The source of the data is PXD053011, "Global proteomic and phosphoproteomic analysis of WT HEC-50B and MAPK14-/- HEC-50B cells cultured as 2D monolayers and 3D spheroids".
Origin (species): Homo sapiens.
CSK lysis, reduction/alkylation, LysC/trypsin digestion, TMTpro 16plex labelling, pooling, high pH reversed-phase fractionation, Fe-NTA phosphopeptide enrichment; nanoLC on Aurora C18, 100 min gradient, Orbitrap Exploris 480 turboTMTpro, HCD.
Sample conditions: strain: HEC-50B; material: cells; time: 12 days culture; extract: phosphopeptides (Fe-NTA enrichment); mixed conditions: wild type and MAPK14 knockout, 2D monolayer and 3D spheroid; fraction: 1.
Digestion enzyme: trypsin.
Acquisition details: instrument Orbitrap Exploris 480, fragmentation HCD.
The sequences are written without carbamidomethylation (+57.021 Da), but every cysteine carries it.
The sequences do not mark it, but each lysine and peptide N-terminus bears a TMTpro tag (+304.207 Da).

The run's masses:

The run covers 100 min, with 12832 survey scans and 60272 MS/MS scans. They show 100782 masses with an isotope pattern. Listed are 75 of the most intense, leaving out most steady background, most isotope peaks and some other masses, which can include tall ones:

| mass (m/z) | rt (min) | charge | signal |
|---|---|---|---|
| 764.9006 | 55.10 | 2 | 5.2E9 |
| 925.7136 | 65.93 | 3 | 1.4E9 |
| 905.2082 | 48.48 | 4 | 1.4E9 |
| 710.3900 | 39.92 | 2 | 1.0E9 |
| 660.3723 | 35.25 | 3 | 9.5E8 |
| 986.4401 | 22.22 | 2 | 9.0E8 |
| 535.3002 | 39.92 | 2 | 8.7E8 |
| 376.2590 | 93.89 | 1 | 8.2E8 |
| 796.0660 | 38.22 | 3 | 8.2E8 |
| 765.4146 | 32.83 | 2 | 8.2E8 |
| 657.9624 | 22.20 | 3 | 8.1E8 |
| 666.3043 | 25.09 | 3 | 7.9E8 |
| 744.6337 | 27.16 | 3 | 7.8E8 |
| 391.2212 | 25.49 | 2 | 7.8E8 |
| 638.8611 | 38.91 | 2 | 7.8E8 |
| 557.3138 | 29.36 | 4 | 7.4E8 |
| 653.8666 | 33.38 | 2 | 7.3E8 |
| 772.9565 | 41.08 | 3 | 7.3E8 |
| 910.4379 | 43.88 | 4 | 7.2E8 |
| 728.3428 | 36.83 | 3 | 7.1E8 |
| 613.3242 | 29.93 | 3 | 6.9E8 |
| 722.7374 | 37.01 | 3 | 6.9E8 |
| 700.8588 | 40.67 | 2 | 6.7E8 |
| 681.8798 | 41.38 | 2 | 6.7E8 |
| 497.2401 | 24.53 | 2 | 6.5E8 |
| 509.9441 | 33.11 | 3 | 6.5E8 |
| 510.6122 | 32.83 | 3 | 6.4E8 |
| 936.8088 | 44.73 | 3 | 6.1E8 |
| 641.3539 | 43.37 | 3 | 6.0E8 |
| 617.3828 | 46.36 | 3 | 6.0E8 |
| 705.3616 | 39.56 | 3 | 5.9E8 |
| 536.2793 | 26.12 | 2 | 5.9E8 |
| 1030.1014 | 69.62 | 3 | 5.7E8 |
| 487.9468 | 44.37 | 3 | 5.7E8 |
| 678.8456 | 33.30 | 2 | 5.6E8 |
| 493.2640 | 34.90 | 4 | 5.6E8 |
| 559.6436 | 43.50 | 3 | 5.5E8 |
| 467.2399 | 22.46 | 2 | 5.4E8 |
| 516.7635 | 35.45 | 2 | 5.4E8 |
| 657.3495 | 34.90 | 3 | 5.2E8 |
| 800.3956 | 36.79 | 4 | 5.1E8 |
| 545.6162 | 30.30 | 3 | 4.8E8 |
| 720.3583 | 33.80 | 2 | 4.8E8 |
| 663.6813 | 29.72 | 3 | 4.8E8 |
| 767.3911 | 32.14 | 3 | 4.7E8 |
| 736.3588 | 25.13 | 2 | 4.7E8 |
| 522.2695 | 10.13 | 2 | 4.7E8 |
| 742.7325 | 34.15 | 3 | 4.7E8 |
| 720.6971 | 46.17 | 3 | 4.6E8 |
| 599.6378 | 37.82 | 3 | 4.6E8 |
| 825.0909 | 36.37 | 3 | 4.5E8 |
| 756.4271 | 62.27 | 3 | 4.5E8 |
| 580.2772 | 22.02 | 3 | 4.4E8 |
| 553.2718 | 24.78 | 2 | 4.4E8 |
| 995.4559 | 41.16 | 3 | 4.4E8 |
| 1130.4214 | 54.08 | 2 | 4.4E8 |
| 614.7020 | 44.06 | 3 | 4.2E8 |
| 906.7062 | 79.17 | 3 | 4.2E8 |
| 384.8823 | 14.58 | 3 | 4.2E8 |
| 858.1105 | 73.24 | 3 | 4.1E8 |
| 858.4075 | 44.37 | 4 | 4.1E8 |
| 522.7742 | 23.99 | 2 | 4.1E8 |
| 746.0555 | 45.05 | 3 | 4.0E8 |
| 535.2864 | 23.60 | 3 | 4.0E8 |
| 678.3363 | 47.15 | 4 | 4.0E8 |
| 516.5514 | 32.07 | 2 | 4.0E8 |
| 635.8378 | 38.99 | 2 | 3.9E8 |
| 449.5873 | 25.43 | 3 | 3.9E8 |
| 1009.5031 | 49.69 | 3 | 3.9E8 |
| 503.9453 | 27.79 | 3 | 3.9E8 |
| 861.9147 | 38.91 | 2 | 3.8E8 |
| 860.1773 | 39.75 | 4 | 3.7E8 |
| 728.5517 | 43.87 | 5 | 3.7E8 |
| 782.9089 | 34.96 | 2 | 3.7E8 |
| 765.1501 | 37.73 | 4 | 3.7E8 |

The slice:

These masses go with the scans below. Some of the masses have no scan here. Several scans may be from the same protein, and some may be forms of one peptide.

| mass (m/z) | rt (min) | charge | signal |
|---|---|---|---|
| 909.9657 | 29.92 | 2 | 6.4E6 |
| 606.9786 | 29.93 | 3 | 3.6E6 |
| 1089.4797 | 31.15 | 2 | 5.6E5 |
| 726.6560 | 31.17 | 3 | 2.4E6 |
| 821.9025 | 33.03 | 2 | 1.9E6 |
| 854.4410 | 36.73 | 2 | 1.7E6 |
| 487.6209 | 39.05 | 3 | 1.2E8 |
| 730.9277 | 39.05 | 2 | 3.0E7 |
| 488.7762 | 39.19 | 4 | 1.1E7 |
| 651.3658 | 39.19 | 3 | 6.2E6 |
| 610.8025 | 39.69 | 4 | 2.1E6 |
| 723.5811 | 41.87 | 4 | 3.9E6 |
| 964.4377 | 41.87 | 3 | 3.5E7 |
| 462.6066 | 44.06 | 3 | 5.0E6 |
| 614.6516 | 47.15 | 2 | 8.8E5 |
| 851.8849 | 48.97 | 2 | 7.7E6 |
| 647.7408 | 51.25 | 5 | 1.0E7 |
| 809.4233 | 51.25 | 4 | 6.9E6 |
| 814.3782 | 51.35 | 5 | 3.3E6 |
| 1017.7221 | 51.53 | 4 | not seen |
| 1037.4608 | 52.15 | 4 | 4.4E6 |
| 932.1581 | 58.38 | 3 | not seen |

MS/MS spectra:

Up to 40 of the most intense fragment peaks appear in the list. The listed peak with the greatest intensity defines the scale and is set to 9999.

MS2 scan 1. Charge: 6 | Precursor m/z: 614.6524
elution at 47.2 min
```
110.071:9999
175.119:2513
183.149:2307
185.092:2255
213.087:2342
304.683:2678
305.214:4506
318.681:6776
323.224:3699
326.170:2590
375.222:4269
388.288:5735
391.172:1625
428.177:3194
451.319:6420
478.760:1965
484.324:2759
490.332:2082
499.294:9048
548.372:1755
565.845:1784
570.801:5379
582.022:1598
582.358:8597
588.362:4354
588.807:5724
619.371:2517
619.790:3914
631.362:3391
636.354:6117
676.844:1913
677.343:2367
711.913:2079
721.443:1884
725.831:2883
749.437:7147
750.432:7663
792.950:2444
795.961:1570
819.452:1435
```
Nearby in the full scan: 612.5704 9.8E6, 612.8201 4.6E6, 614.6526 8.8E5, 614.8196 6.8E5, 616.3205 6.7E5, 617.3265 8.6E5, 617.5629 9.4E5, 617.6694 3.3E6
Ions assigned:
- 451.319: y1 +K
- 750.432: y4 +PSD
- 619.790: y8^2
- 725.831: y10^2 +PD
- 499.294: b2 +GH
- 636.354: b3 +H
- 318.681: b3^2
- 749.437: b4 +L
- 375.222: b4^2
- 588.807: b8^2
- 819.452: y5-H3PO4
- 478.760: y6-H3PO4^2
- 570.801: y8-H3PO4^2
- 676.844: y10-H3PO4^2
- 721.443: a4
- 185.092: int PS
- 213.087: int DP
- 326.170: int PLD
- 428.177: int PSEN
- 490.332: int GK
- 619.371: int GKE
- 110.071: immonium H
- 305.214: cleaved tag
- 677.343: y10-H3PO4^2 M+1
First choice: GHHLPSENLGKEPLDPDPSHS[Phospho]PSDK
Match confidence: 90%
Close rivals: none

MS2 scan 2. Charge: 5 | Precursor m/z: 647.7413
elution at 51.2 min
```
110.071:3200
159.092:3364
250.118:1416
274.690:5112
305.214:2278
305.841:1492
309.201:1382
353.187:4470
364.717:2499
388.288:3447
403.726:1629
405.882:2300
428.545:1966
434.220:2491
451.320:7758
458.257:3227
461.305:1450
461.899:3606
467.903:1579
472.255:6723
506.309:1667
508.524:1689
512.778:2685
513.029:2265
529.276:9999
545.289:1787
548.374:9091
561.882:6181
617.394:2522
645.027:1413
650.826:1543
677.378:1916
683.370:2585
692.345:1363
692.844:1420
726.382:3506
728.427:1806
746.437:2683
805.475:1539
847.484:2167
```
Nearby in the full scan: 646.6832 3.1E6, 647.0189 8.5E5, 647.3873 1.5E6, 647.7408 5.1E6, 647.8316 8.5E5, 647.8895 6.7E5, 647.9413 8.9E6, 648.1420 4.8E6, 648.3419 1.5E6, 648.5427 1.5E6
Ions assigned:
- 451.320: y1 +K
- 548.374: y2 +P
- 274.690: y2^2
- 403.726: b6^2
- 472.255: b7^2 +H
- 529.276: b8^2 +N
- 353.187: b8^3
- 650.826: b10^2 +WG
- 434.220: b10^3
- 467.903: b11^3 +T
- 645.027: b13^3 +VK
- 683.370: b14^3 +D
- 726.382: b15^3 +E
- 617.394: y3-H3PO4
- 309.201: y3-H3PO4^2
- 746.437: y4-H3PO4
- 847.484: y5-H3PO4
- 692.345: b11-H2O^2
- 692.844: b11-NH3^2
- 677.378: int KDE
- 110.071: immonium H
- 159.092: immonium W
- 305.214: cleaved tag
First choice: RGGSGSHNWGTVKDELTES[Phospho]PK
Match confidence: 99%
Close rivals: none

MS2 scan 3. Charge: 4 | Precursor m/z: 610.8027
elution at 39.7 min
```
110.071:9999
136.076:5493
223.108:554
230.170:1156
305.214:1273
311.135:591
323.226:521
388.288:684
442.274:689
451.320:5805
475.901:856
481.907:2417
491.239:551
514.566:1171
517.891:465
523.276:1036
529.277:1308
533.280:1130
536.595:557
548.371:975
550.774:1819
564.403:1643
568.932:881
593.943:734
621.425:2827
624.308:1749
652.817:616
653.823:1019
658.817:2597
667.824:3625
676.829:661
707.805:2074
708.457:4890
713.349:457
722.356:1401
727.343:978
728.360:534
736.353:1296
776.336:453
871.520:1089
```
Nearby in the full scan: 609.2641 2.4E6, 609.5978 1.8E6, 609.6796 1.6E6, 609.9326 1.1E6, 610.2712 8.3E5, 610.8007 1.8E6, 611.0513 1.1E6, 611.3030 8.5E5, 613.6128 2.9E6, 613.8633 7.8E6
Ions assigned:
- 451.320: y1 +K
- 564.403: y2 +L
- 621.425: y3 +G
- 708.457: y4 +S
- 871.520: y5 +Y
- 442.274: b1 +H
- 550.774: b8-H3PO4^2
- 624.308: b9-H3PO4^2
- 667.824: b10-H3PO4^2
- 707.805: b10-H2O^2
- 736.353: b11-H3PO4^2
- 776.336: b11-H2O^2
- 110.071: immonium H
- 136.076: immonium Y
- 305.214: cleaved tag
First choice: HSGSDRSS[Phospho]FSHYSGLK
Match confidence: 35%
Close rivals: HS[Phospho]GSDRSSFSHYSGLK (confidence 25%); HSGS[Phospho]DRSSFSHYSGLK (confidence 20%); HSGSDRS[Phospho]SFSHYSGLK (confidence 15%)
The doubt is over which residue is modified.

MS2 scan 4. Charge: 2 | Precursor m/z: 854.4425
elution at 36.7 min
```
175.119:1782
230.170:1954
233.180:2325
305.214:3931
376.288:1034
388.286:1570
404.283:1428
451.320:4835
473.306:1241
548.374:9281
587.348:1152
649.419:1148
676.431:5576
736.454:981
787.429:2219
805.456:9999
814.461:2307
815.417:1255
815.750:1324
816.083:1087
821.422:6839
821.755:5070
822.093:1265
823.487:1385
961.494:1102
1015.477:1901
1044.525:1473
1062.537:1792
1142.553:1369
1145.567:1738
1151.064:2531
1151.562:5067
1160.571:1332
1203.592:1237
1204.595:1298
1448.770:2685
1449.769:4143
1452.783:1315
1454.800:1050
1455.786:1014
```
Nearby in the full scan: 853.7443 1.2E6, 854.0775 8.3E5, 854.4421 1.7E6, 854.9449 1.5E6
Ions assigned:
- 451.320: y1 +K
- 548.374: y2 +P
- 649.419: y3 +T
- 736.454: y4 +S
- 823.487: y5 +S
- 404.283: b1 +V
- 473.306: b2-H3PO4
- 587.348: b3-H3PO4
- 787.429: b5-H3PO4
- 961.494: b7-H3PO4
- 1062.537: b8-H3PO4
- 376.288: a1
- 805.456: p-H3PO4^2
- 305.214: cleaved tag
First choice: VS[Phospho]NAESSTPK
Match confidence: 99%
Close rivals: none

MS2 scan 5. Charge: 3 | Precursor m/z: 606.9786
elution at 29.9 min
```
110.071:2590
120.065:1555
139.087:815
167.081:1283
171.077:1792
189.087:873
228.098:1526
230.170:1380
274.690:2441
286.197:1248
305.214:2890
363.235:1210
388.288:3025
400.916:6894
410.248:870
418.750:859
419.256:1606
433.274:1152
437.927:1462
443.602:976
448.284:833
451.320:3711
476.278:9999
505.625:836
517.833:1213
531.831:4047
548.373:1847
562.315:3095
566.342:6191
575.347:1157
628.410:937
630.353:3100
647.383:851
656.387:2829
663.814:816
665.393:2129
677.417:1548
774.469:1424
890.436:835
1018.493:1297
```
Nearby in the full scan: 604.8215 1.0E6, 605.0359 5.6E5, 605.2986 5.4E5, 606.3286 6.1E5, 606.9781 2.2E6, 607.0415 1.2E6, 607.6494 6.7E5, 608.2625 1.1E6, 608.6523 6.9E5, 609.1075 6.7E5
Ions assigned:
- 120.065: y1 +T
- 419.256: b2 +GG
- 476.278: b3 +G
- 630.353: b5 +PG
- 531.831: b6^2 +K
- 189.087: y2-H2O
- 663.814: y10-NH3^2
- 566.342: b7-H3PO4^2
- 665.393: b9-H3PO4^2
- 448.284: a3
- 305.214: cleaved tag
First choice: GGGPGKS[Phospho]PTQGST
Match confidence: 85%
Close rivals: GGGPGKSPT[Phospho]QGST (confidence 10%)
The doubt is over which residue is modified.

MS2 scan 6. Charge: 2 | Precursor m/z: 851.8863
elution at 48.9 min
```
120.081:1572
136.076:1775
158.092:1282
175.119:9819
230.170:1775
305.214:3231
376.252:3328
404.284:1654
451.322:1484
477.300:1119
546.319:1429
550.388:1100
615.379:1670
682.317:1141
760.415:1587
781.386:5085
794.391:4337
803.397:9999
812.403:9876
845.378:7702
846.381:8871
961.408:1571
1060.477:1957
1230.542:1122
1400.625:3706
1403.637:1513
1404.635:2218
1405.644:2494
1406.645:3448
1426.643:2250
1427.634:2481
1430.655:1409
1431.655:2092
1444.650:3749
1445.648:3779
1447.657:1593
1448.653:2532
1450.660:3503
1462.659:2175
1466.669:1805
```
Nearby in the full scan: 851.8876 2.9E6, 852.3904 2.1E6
Ions assigned:
- 175.119: y1 +R
- 682.317: y6
- 845.378: y7 +Y
- 376.252: b1 +A
- 477.300: b2 +T
- 158.092: y1-NH3
- 546.319: b3-H3PO4
- 760.415: b5-H3PO4
- 120.081: immonium F
- 136.076: immonium Y
- 305.214: cleaved tag
First choice: ATS[Phospho]VDYSSFADR
Match confidence: 98%
Close rivals: none

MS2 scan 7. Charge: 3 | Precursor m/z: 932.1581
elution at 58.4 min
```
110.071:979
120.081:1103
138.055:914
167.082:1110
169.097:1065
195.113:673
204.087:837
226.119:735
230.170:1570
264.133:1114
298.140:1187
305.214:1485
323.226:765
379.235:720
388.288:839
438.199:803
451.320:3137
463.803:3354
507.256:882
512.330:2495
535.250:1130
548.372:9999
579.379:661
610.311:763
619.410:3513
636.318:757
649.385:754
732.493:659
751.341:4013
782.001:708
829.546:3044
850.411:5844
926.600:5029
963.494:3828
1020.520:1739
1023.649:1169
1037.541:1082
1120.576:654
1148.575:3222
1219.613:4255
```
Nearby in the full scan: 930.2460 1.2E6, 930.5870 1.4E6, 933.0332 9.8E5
Ions assigned: none made
First choice: not identified

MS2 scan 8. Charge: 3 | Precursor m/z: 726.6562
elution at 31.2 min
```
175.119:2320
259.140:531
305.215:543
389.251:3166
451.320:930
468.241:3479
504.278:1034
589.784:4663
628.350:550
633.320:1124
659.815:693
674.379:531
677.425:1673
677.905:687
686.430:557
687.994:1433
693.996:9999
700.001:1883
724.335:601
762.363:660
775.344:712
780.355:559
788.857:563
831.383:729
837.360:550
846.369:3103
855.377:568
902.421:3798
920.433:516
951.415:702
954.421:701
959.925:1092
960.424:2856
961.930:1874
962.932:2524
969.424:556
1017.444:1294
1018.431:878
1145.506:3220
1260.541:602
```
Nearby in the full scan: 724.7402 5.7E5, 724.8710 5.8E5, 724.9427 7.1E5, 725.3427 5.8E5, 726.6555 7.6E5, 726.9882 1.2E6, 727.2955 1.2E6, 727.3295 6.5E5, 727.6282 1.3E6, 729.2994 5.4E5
Ions assigned:
- 175.119: y1 +R
- 389.251: y3 +LT
- 504.278: y4 +D
- 633.320: y5 +E
- 762.363: y6 +E
- 468.241: b5^2
- 589.784: b8^2 +GAD
- 259.140: y2-NH3
- 831.383: y7-H3PO4
- 902.421: y8-H3PO4
- 1017.444: y9-H3PO4
- 1145.506: y11-H3PO4
- 1260.541: y12-H3PO4
- 674.379: b3-NH3
- 659.815: b10-H3PO4^2
- 724.335: b11-H3PO4^2
- 788.857: b12-H3PO4^2
- 846.369: b13-H3PO4^2
- 693.996: p-H3PO4^3
- 305.215: cleaved tag
First choice: TREEDGADAS[Phospho]EEDLTR
Match confidence: 99%
Close rivals: none

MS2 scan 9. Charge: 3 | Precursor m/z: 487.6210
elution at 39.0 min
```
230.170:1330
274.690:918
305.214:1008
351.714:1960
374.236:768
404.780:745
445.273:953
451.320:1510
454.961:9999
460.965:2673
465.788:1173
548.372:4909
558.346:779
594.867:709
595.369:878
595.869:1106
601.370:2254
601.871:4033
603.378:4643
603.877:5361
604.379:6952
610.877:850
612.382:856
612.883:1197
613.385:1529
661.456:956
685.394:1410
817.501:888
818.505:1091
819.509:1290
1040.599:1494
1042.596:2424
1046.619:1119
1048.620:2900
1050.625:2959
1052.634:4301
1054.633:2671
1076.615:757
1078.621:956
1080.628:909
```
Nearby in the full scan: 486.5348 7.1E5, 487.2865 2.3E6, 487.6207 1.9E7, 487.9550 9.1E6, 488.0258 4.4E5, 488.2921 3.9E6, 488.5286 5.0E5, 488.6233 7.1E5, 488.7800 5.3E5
Ions assigned:
- 451.320: y1 +K
- 548.372: y2 +P
- 274.690: y2^2
- 661.456: y3 +L
- 445.273: b2-H3PO4
- 351.714: b4-H3PO4^2
- 454.961: p-H3PO4^3
- 305.214: cleaved tag
First choice: S[Phospho]ATRLPK
Match confidence: 90%
Close rivals: SAT[Phospho]RLPK (confidence 5%)
The doubt is over which residue is modified.

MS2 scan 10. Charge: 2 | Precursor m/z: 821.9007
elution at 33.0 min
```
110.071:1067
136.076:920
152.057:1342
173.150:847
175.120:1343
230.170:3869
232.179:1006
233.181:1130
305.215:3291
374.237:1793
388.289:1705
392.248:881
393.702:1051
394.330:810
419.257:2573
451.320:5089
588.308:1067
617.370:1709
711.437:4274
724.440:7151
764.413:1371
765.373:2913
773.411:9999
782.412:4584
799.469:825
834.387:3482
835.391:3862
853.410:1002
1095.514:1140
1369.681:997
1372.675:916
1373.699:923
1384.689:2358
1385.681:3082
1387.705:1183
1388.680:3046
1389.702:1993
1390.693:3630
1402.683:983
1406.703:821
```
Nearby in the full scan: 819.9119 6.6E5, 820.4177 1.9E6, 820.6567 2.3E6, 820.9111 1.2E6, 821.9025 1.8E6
Ions assigned:
- 451.320: y1 +K
- 711.437: y3 +PY
- 419.257: b1 +N
- 765.373: b5
- 834.387: b6-H3PO4
- 136.076: immonium Y
- 305.215: cleaved tag
First choice: NSGSDS[Phospho]PYK
Match confidence: 50%
Close rivals: none

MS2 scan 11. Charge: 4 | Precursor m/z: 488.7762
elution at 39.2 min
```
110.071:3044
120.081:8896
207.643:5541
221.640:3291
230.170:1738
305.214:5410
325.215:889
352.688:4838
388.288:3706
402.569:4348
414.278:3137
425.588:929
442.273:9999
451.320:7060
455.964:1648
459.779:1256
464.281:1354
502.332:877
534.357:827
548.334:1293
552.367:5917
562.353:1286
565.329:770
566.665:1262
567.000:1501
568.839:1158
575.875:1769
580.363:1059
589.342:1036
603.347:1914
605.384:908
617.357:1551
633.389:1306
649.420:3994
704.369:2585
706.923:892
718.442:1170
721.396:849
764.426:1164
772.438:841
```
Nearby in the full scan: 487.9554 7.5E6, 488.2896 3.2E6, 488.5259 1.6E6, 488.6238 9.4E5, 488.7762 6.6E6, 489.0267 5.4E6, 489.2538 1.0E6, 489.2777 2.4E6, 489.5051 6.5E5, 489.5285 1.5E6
Ions assigned:
- 451.320: y1 +K
- 552.367: y2 +T
- 649.420: y3 +P
- 325.215: y3^2
- 442.273: b1 +H
- 221.640: b1^2
- 589.342: b2 +F
- 704.369: b3 +D
- 352.688: b3^2
- 568.839: b4^2 +K
- 534.357: y2-H2O
- 718.442: y4-H3PO4
- 575.875: y5-H3PO4^2
- 633.389: y6-H3PO4^2
- 706.923: y7-H3PO4^2
- 603.347: b5-H3PO4^2
- 414.278: a1
- 464.281: p-H3PO4^4
- 548.334: int DK
- 110.071: immonium H
- 120.081: immonium F
- 305.214: cleaved tag
First choice: HFDKS[Phospho]PTK
Match confidence: 99%
Close rivals: none

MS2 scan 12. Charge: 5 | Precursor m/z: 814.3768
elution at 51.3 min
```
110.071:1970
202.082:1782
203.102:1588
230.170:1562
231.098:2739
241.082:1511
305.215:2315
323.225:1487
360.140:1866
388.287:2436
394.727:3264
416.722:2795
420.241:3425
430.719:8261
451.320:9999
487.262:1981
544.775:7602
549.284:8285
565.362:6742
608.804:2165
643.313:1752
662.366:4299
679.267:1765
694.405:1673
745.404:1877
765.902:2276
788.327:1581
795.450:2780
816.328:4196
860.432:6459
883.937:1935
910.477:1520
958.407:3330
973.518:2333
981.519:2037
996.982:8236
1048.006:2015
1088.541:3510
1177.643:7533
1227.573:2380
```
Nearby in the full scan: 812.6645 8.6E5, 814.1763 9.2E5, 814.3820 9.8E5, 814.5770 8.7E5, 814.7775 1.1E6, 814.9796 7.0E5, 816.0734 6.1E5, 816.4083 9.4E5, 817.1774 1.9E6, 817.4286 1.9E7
Ions assigned:
- 451.320: y1 +K
- 565.362: y2 +N
- 694.405: y3 +E
- 795.450: y4 +T
- 910.477: y5 +D
- 981.519: y6 +A
- 1177.643: y8 +PV
- 883.937: y13^2
- 996.982: y15^2 +PE
- 420.241: b1 +D
- 549.284: b2 +E
- 662.366: b3 +L
- 958.407: b5 +T[Phospho]D
- 745.404: b4-H3PO4
- 860.432: b5-H3PO4
- 973.518: b6-H3PO4
- 1088.541: b7-H3PO4
- 202.082: int SN
- 203.102: int TE-CO
- 231.098: int TE
- 360.140: int TEE
- 679.267: int PEGEEH
- 110.071: immonium H
- 305.215: cleaved tag
First choice: DELT[Phospho]DLDQSNVTEETPEGEEHHPVADTENK via the M+1 peak
Match confidence: 90%
Close rivals: DELT[Phospho]DLDQSN[Deamidated]VTEETPEGEEHHPVADTENK (confidence 5%)
A deamidated peptide is hard to tell from a heavier isotope of the unmodified one.

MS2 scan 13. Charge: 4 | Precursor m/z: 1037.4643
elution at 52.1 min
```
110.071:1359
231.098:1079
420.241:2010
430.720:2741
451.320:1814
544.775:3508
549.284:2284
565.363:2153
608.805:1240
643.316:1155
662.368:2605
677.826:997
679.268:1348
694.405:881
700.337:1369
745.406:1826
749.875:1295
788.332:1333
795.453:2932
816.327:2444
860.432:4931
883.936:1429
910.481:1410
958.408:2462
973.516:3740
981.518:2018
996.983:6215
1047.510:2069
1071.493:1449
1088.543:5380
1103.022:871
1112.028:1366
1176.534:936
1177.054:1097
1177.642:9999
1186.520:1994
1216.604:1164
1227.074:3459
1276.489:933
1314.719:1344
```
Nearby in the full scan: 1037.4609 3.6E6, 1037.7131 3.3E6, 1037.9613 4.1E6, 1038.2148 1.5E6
Ions assigned:
- 451.320: y1 +K
- 565.363: y2 +N
- 694.405: y3 +E
- 795.453: y4 +T
- 910.481: y5 +D
- 981.518: y6 +A
- 1177.642: y8 +PV
- 883.936: y13^2
- 996.983: y15^2 +PE
- 1047.510: y16^2 +T
- 1112.028: y17^2 +E
- 1227.074: y19^2 +TE
- 420.241: b1 +D
- 549.284: b2 +E
- 662.368: b3 +L
- 958.408: b5 +T[Phospho]D
- 1071.493: b6 +L
- 1186.520: b7 +D
- 1103.022: y17-H2O^2
- 745.406: b4-H3PO4
- 860.432: b5-H3PO4
- 973.516: b6-H3PO4
- 1088.543: b7-H3PO4
- 1216.604: b8-H3PO4
- 231.098: int TE
- 679.268: int PEGEEH
- 110.071: immonium H
First choice: DELT[Phospho]DLDQS[Phospho]NVTEETPEGEEHHPVADTENK
Match confidence: 80%
Close rivals: DELT[Phospho]DLDQSNVT[Phospho]EETPEGEEHHPVADTENK (confidence 10%); DELT[Phospho]DLDQSNVTEET[Phospho]PEGEEHHPVADTENK (confidence 5%)
The doubt is over which residue is modified.

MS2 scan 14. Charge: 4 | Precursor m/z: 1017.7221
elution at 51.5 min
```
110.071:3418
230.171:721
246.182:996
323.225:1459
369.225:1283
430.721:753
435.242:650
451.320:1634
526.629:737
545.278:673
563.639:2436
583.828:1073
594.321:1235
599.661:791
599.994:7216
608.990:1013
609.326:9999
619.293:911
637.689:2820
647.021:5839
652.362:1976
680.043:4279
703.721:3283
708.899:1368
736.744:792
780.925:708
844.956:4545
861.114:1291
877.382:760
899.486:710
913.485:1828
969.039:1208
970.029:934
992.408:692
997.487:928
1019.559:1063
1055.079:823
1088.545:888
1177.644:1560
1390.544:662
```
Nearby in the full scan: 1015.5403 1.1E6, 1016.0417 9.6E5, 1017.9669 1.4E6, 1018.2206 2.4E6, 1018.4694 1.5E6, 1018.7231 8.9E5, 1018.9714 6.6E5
Ions assigned:
- 451.320: y1 +K
- 1177.644: y8
- 1088.545: b7-H3PO4
- 110.071: immonium H
First choice: DELT[Phospho]DLDQSNVTEETPEGEEHHPVADTENK via the M+1 peak
Match confidence: 55%
Close rivals: none

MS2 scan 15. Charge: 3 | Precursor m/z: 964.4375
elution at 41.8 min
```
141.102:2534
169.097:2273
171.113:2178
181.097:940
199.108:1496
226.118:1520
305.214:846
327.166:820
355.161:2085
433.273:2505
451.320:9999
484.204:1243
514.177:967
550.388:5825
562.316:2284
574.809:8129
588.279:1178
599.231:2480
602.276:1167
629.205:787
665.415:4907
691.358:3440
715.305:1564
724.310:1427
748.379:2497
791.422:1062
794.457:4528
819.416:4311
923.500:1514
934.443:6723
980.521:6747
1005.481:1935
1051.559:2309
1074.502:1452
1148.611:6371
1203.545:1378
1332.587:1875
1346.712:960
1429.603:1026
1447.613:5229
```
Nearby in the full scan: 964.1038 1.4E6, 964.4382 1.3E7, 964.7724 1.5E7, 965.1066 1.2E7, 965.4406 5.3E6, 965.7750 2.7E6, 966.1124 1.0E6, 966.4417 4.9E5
Ions assigned:
- 451.320: y1 +K
- 550.388: y2 +V
- 665.415: y3 +D
- 794.457: y4 +E
- 923.500: y5 +E
- 980.521: y6 +G
- 1051.559: y7 +A
- 1148.611: y8 +P
- 574.809: y8^2
- 1346.712: y10 +PT
- 433.273: b1 +Q
- 562.316: b2 +E
- 691.358: b3 +E
- 748.379: b4 +G
- 819.416: b5 +A
- 934.443: b6 +D
- 1005.481: b7 +A
- 1074.502: b8-H3PO4
- 1203.545: b9-H3PO4
- 1332.587: b10-H3PO4
- 1447.613: b11-H3PO4
- 791.422: a5
- 141.102: int PA-CO
- 169.097: int PA
- 171.113: int PT-CO
- 181.097: int PT-H2O
- 199.108: int PT
- 226.118: int PAG
- 327.166: int TPAG
- 355.161: int PAGE
- 484.204: int PAGEE
- 599.231: int PAGEED
- 305.214: cleaved tag
First choice: QEEGADAS[Phospho]EEDPTPAGEEDVK
Match confidence: 99%
Close rivals: none

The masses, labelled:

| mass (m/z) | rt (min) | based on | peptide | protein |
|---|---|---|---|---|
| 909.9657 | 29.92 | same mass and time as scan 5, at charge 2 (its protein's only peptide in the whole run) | GGGPGKS[Phospho]PTQGST (site uncertain) | MZT2A (rests on one peptide) |
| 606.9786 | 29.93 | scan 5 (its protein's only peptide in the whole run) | GGGPGKS[Phospho]PTQGST (site uncertain) | MZT2A (rests on one peptide) |
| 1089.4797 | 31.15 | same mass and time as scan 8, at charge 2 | TREEDGADAS[Phospho]EEDLTR | ERICH1 |
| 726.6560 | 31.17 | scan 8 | TREEDGADAS[Phospho]EEDLTR | ERICH1 |
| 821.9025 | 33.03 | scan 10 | NSGSDS[Phospho]PYK (uncertain) | SCAPER, if the peptide is right |
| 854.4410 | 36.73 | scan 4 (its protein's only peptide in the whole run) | VS[Phospho]NAESSTPK | FRS2 (rests on one peptide) |
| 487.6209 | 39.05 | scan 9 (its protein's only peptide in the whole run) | S[Phospho]ATRLPK (site uncertain) | MZT2A (or a close relative) (rests on one peptide) |
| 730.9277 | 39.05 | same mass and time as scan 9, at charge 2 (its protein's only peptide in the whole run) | S[Phospho]ATRLPK (site uncertain) | MZT2A (or a close relative) (rests on one peptide) |
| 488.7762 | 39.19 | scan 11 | HFDKS[Phospho]PTK | SCAPER |
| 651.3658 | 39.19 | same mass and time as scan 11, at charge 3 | HFDKS[Phospho]PTK | SCAPER |
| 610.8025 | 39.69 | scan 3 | HSGSDRSS[Phospho]FSHYSGLK (site uncertain) | SERBP1 |
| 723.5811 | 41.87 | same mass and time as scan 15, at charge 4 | QEEGADAS[Phospho]EEDPTPAGEEDVK | ERICH1 |
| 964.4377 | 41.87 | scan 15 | QEEGADAS[Phospho]EEDPTPAGEEDVK | ERICH1 |
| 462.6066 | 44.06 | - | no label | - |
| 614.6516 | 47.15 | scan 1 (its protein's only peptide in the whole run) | GHHLPSENLGKEPLDPDPSHS[Phospho]PSDK | TOR1AIP2 (rests on one peptide) |
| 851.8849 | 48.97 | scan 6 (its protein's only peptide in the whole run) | ATS[Phospho]VDYSSFADR | C2CD5 (rests on one peptide) |
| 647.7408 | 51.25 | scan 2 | RGGSGSHNWGTVKDELTES[Phospho]PK | SERBP1 |
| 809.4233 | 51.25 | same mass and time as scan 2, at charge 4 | RGGSGSHNWGTVKDELTES[Phospho]PK | SERBP1 |
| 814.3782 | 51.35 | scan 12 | DELT[Phospho]DLDQSNVTEETPEGEEHHPVADTENK via the M+1 peak | a variant or close relative of SERBP1 |
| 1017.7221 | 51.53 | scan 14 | DELT[Phospho]DLDQSNVTEETPEGEEHHPVADTENK via the M+1 peak (uncertain) | a variant or close relative of SERBP1, if the peptide is right |
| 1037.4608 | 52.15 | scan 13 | DELT[Phospho]DLDQS[Phospho]NVTEETPEGEEHHPVADTENK (site uncertain) | a variant or close relative of SERBP1 |
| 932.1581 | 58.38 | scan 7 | no label | - |

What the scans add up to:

- Scans 2, 3, 12 and 13: 3 peptides of SERPINE1 mRNA-binding protein 1 (SERBP1, Q8NC51) or of its close relatives. Scan 14 may belong here too.
- Scans 5 and 9: 2 peptides of Mitotic-spindle organizing protein 2A (MZT2A, Q6P582). These scans cover residues 139-158 of its 158 residues. 1 of the peptides could also come from a close relative.
- Scans 8 and 15: 2 peptides of Glutamate-rich protein 1 (ERICH1, Q86X53). These scans cover residues 229-244 and 247-267 of its 443 residues.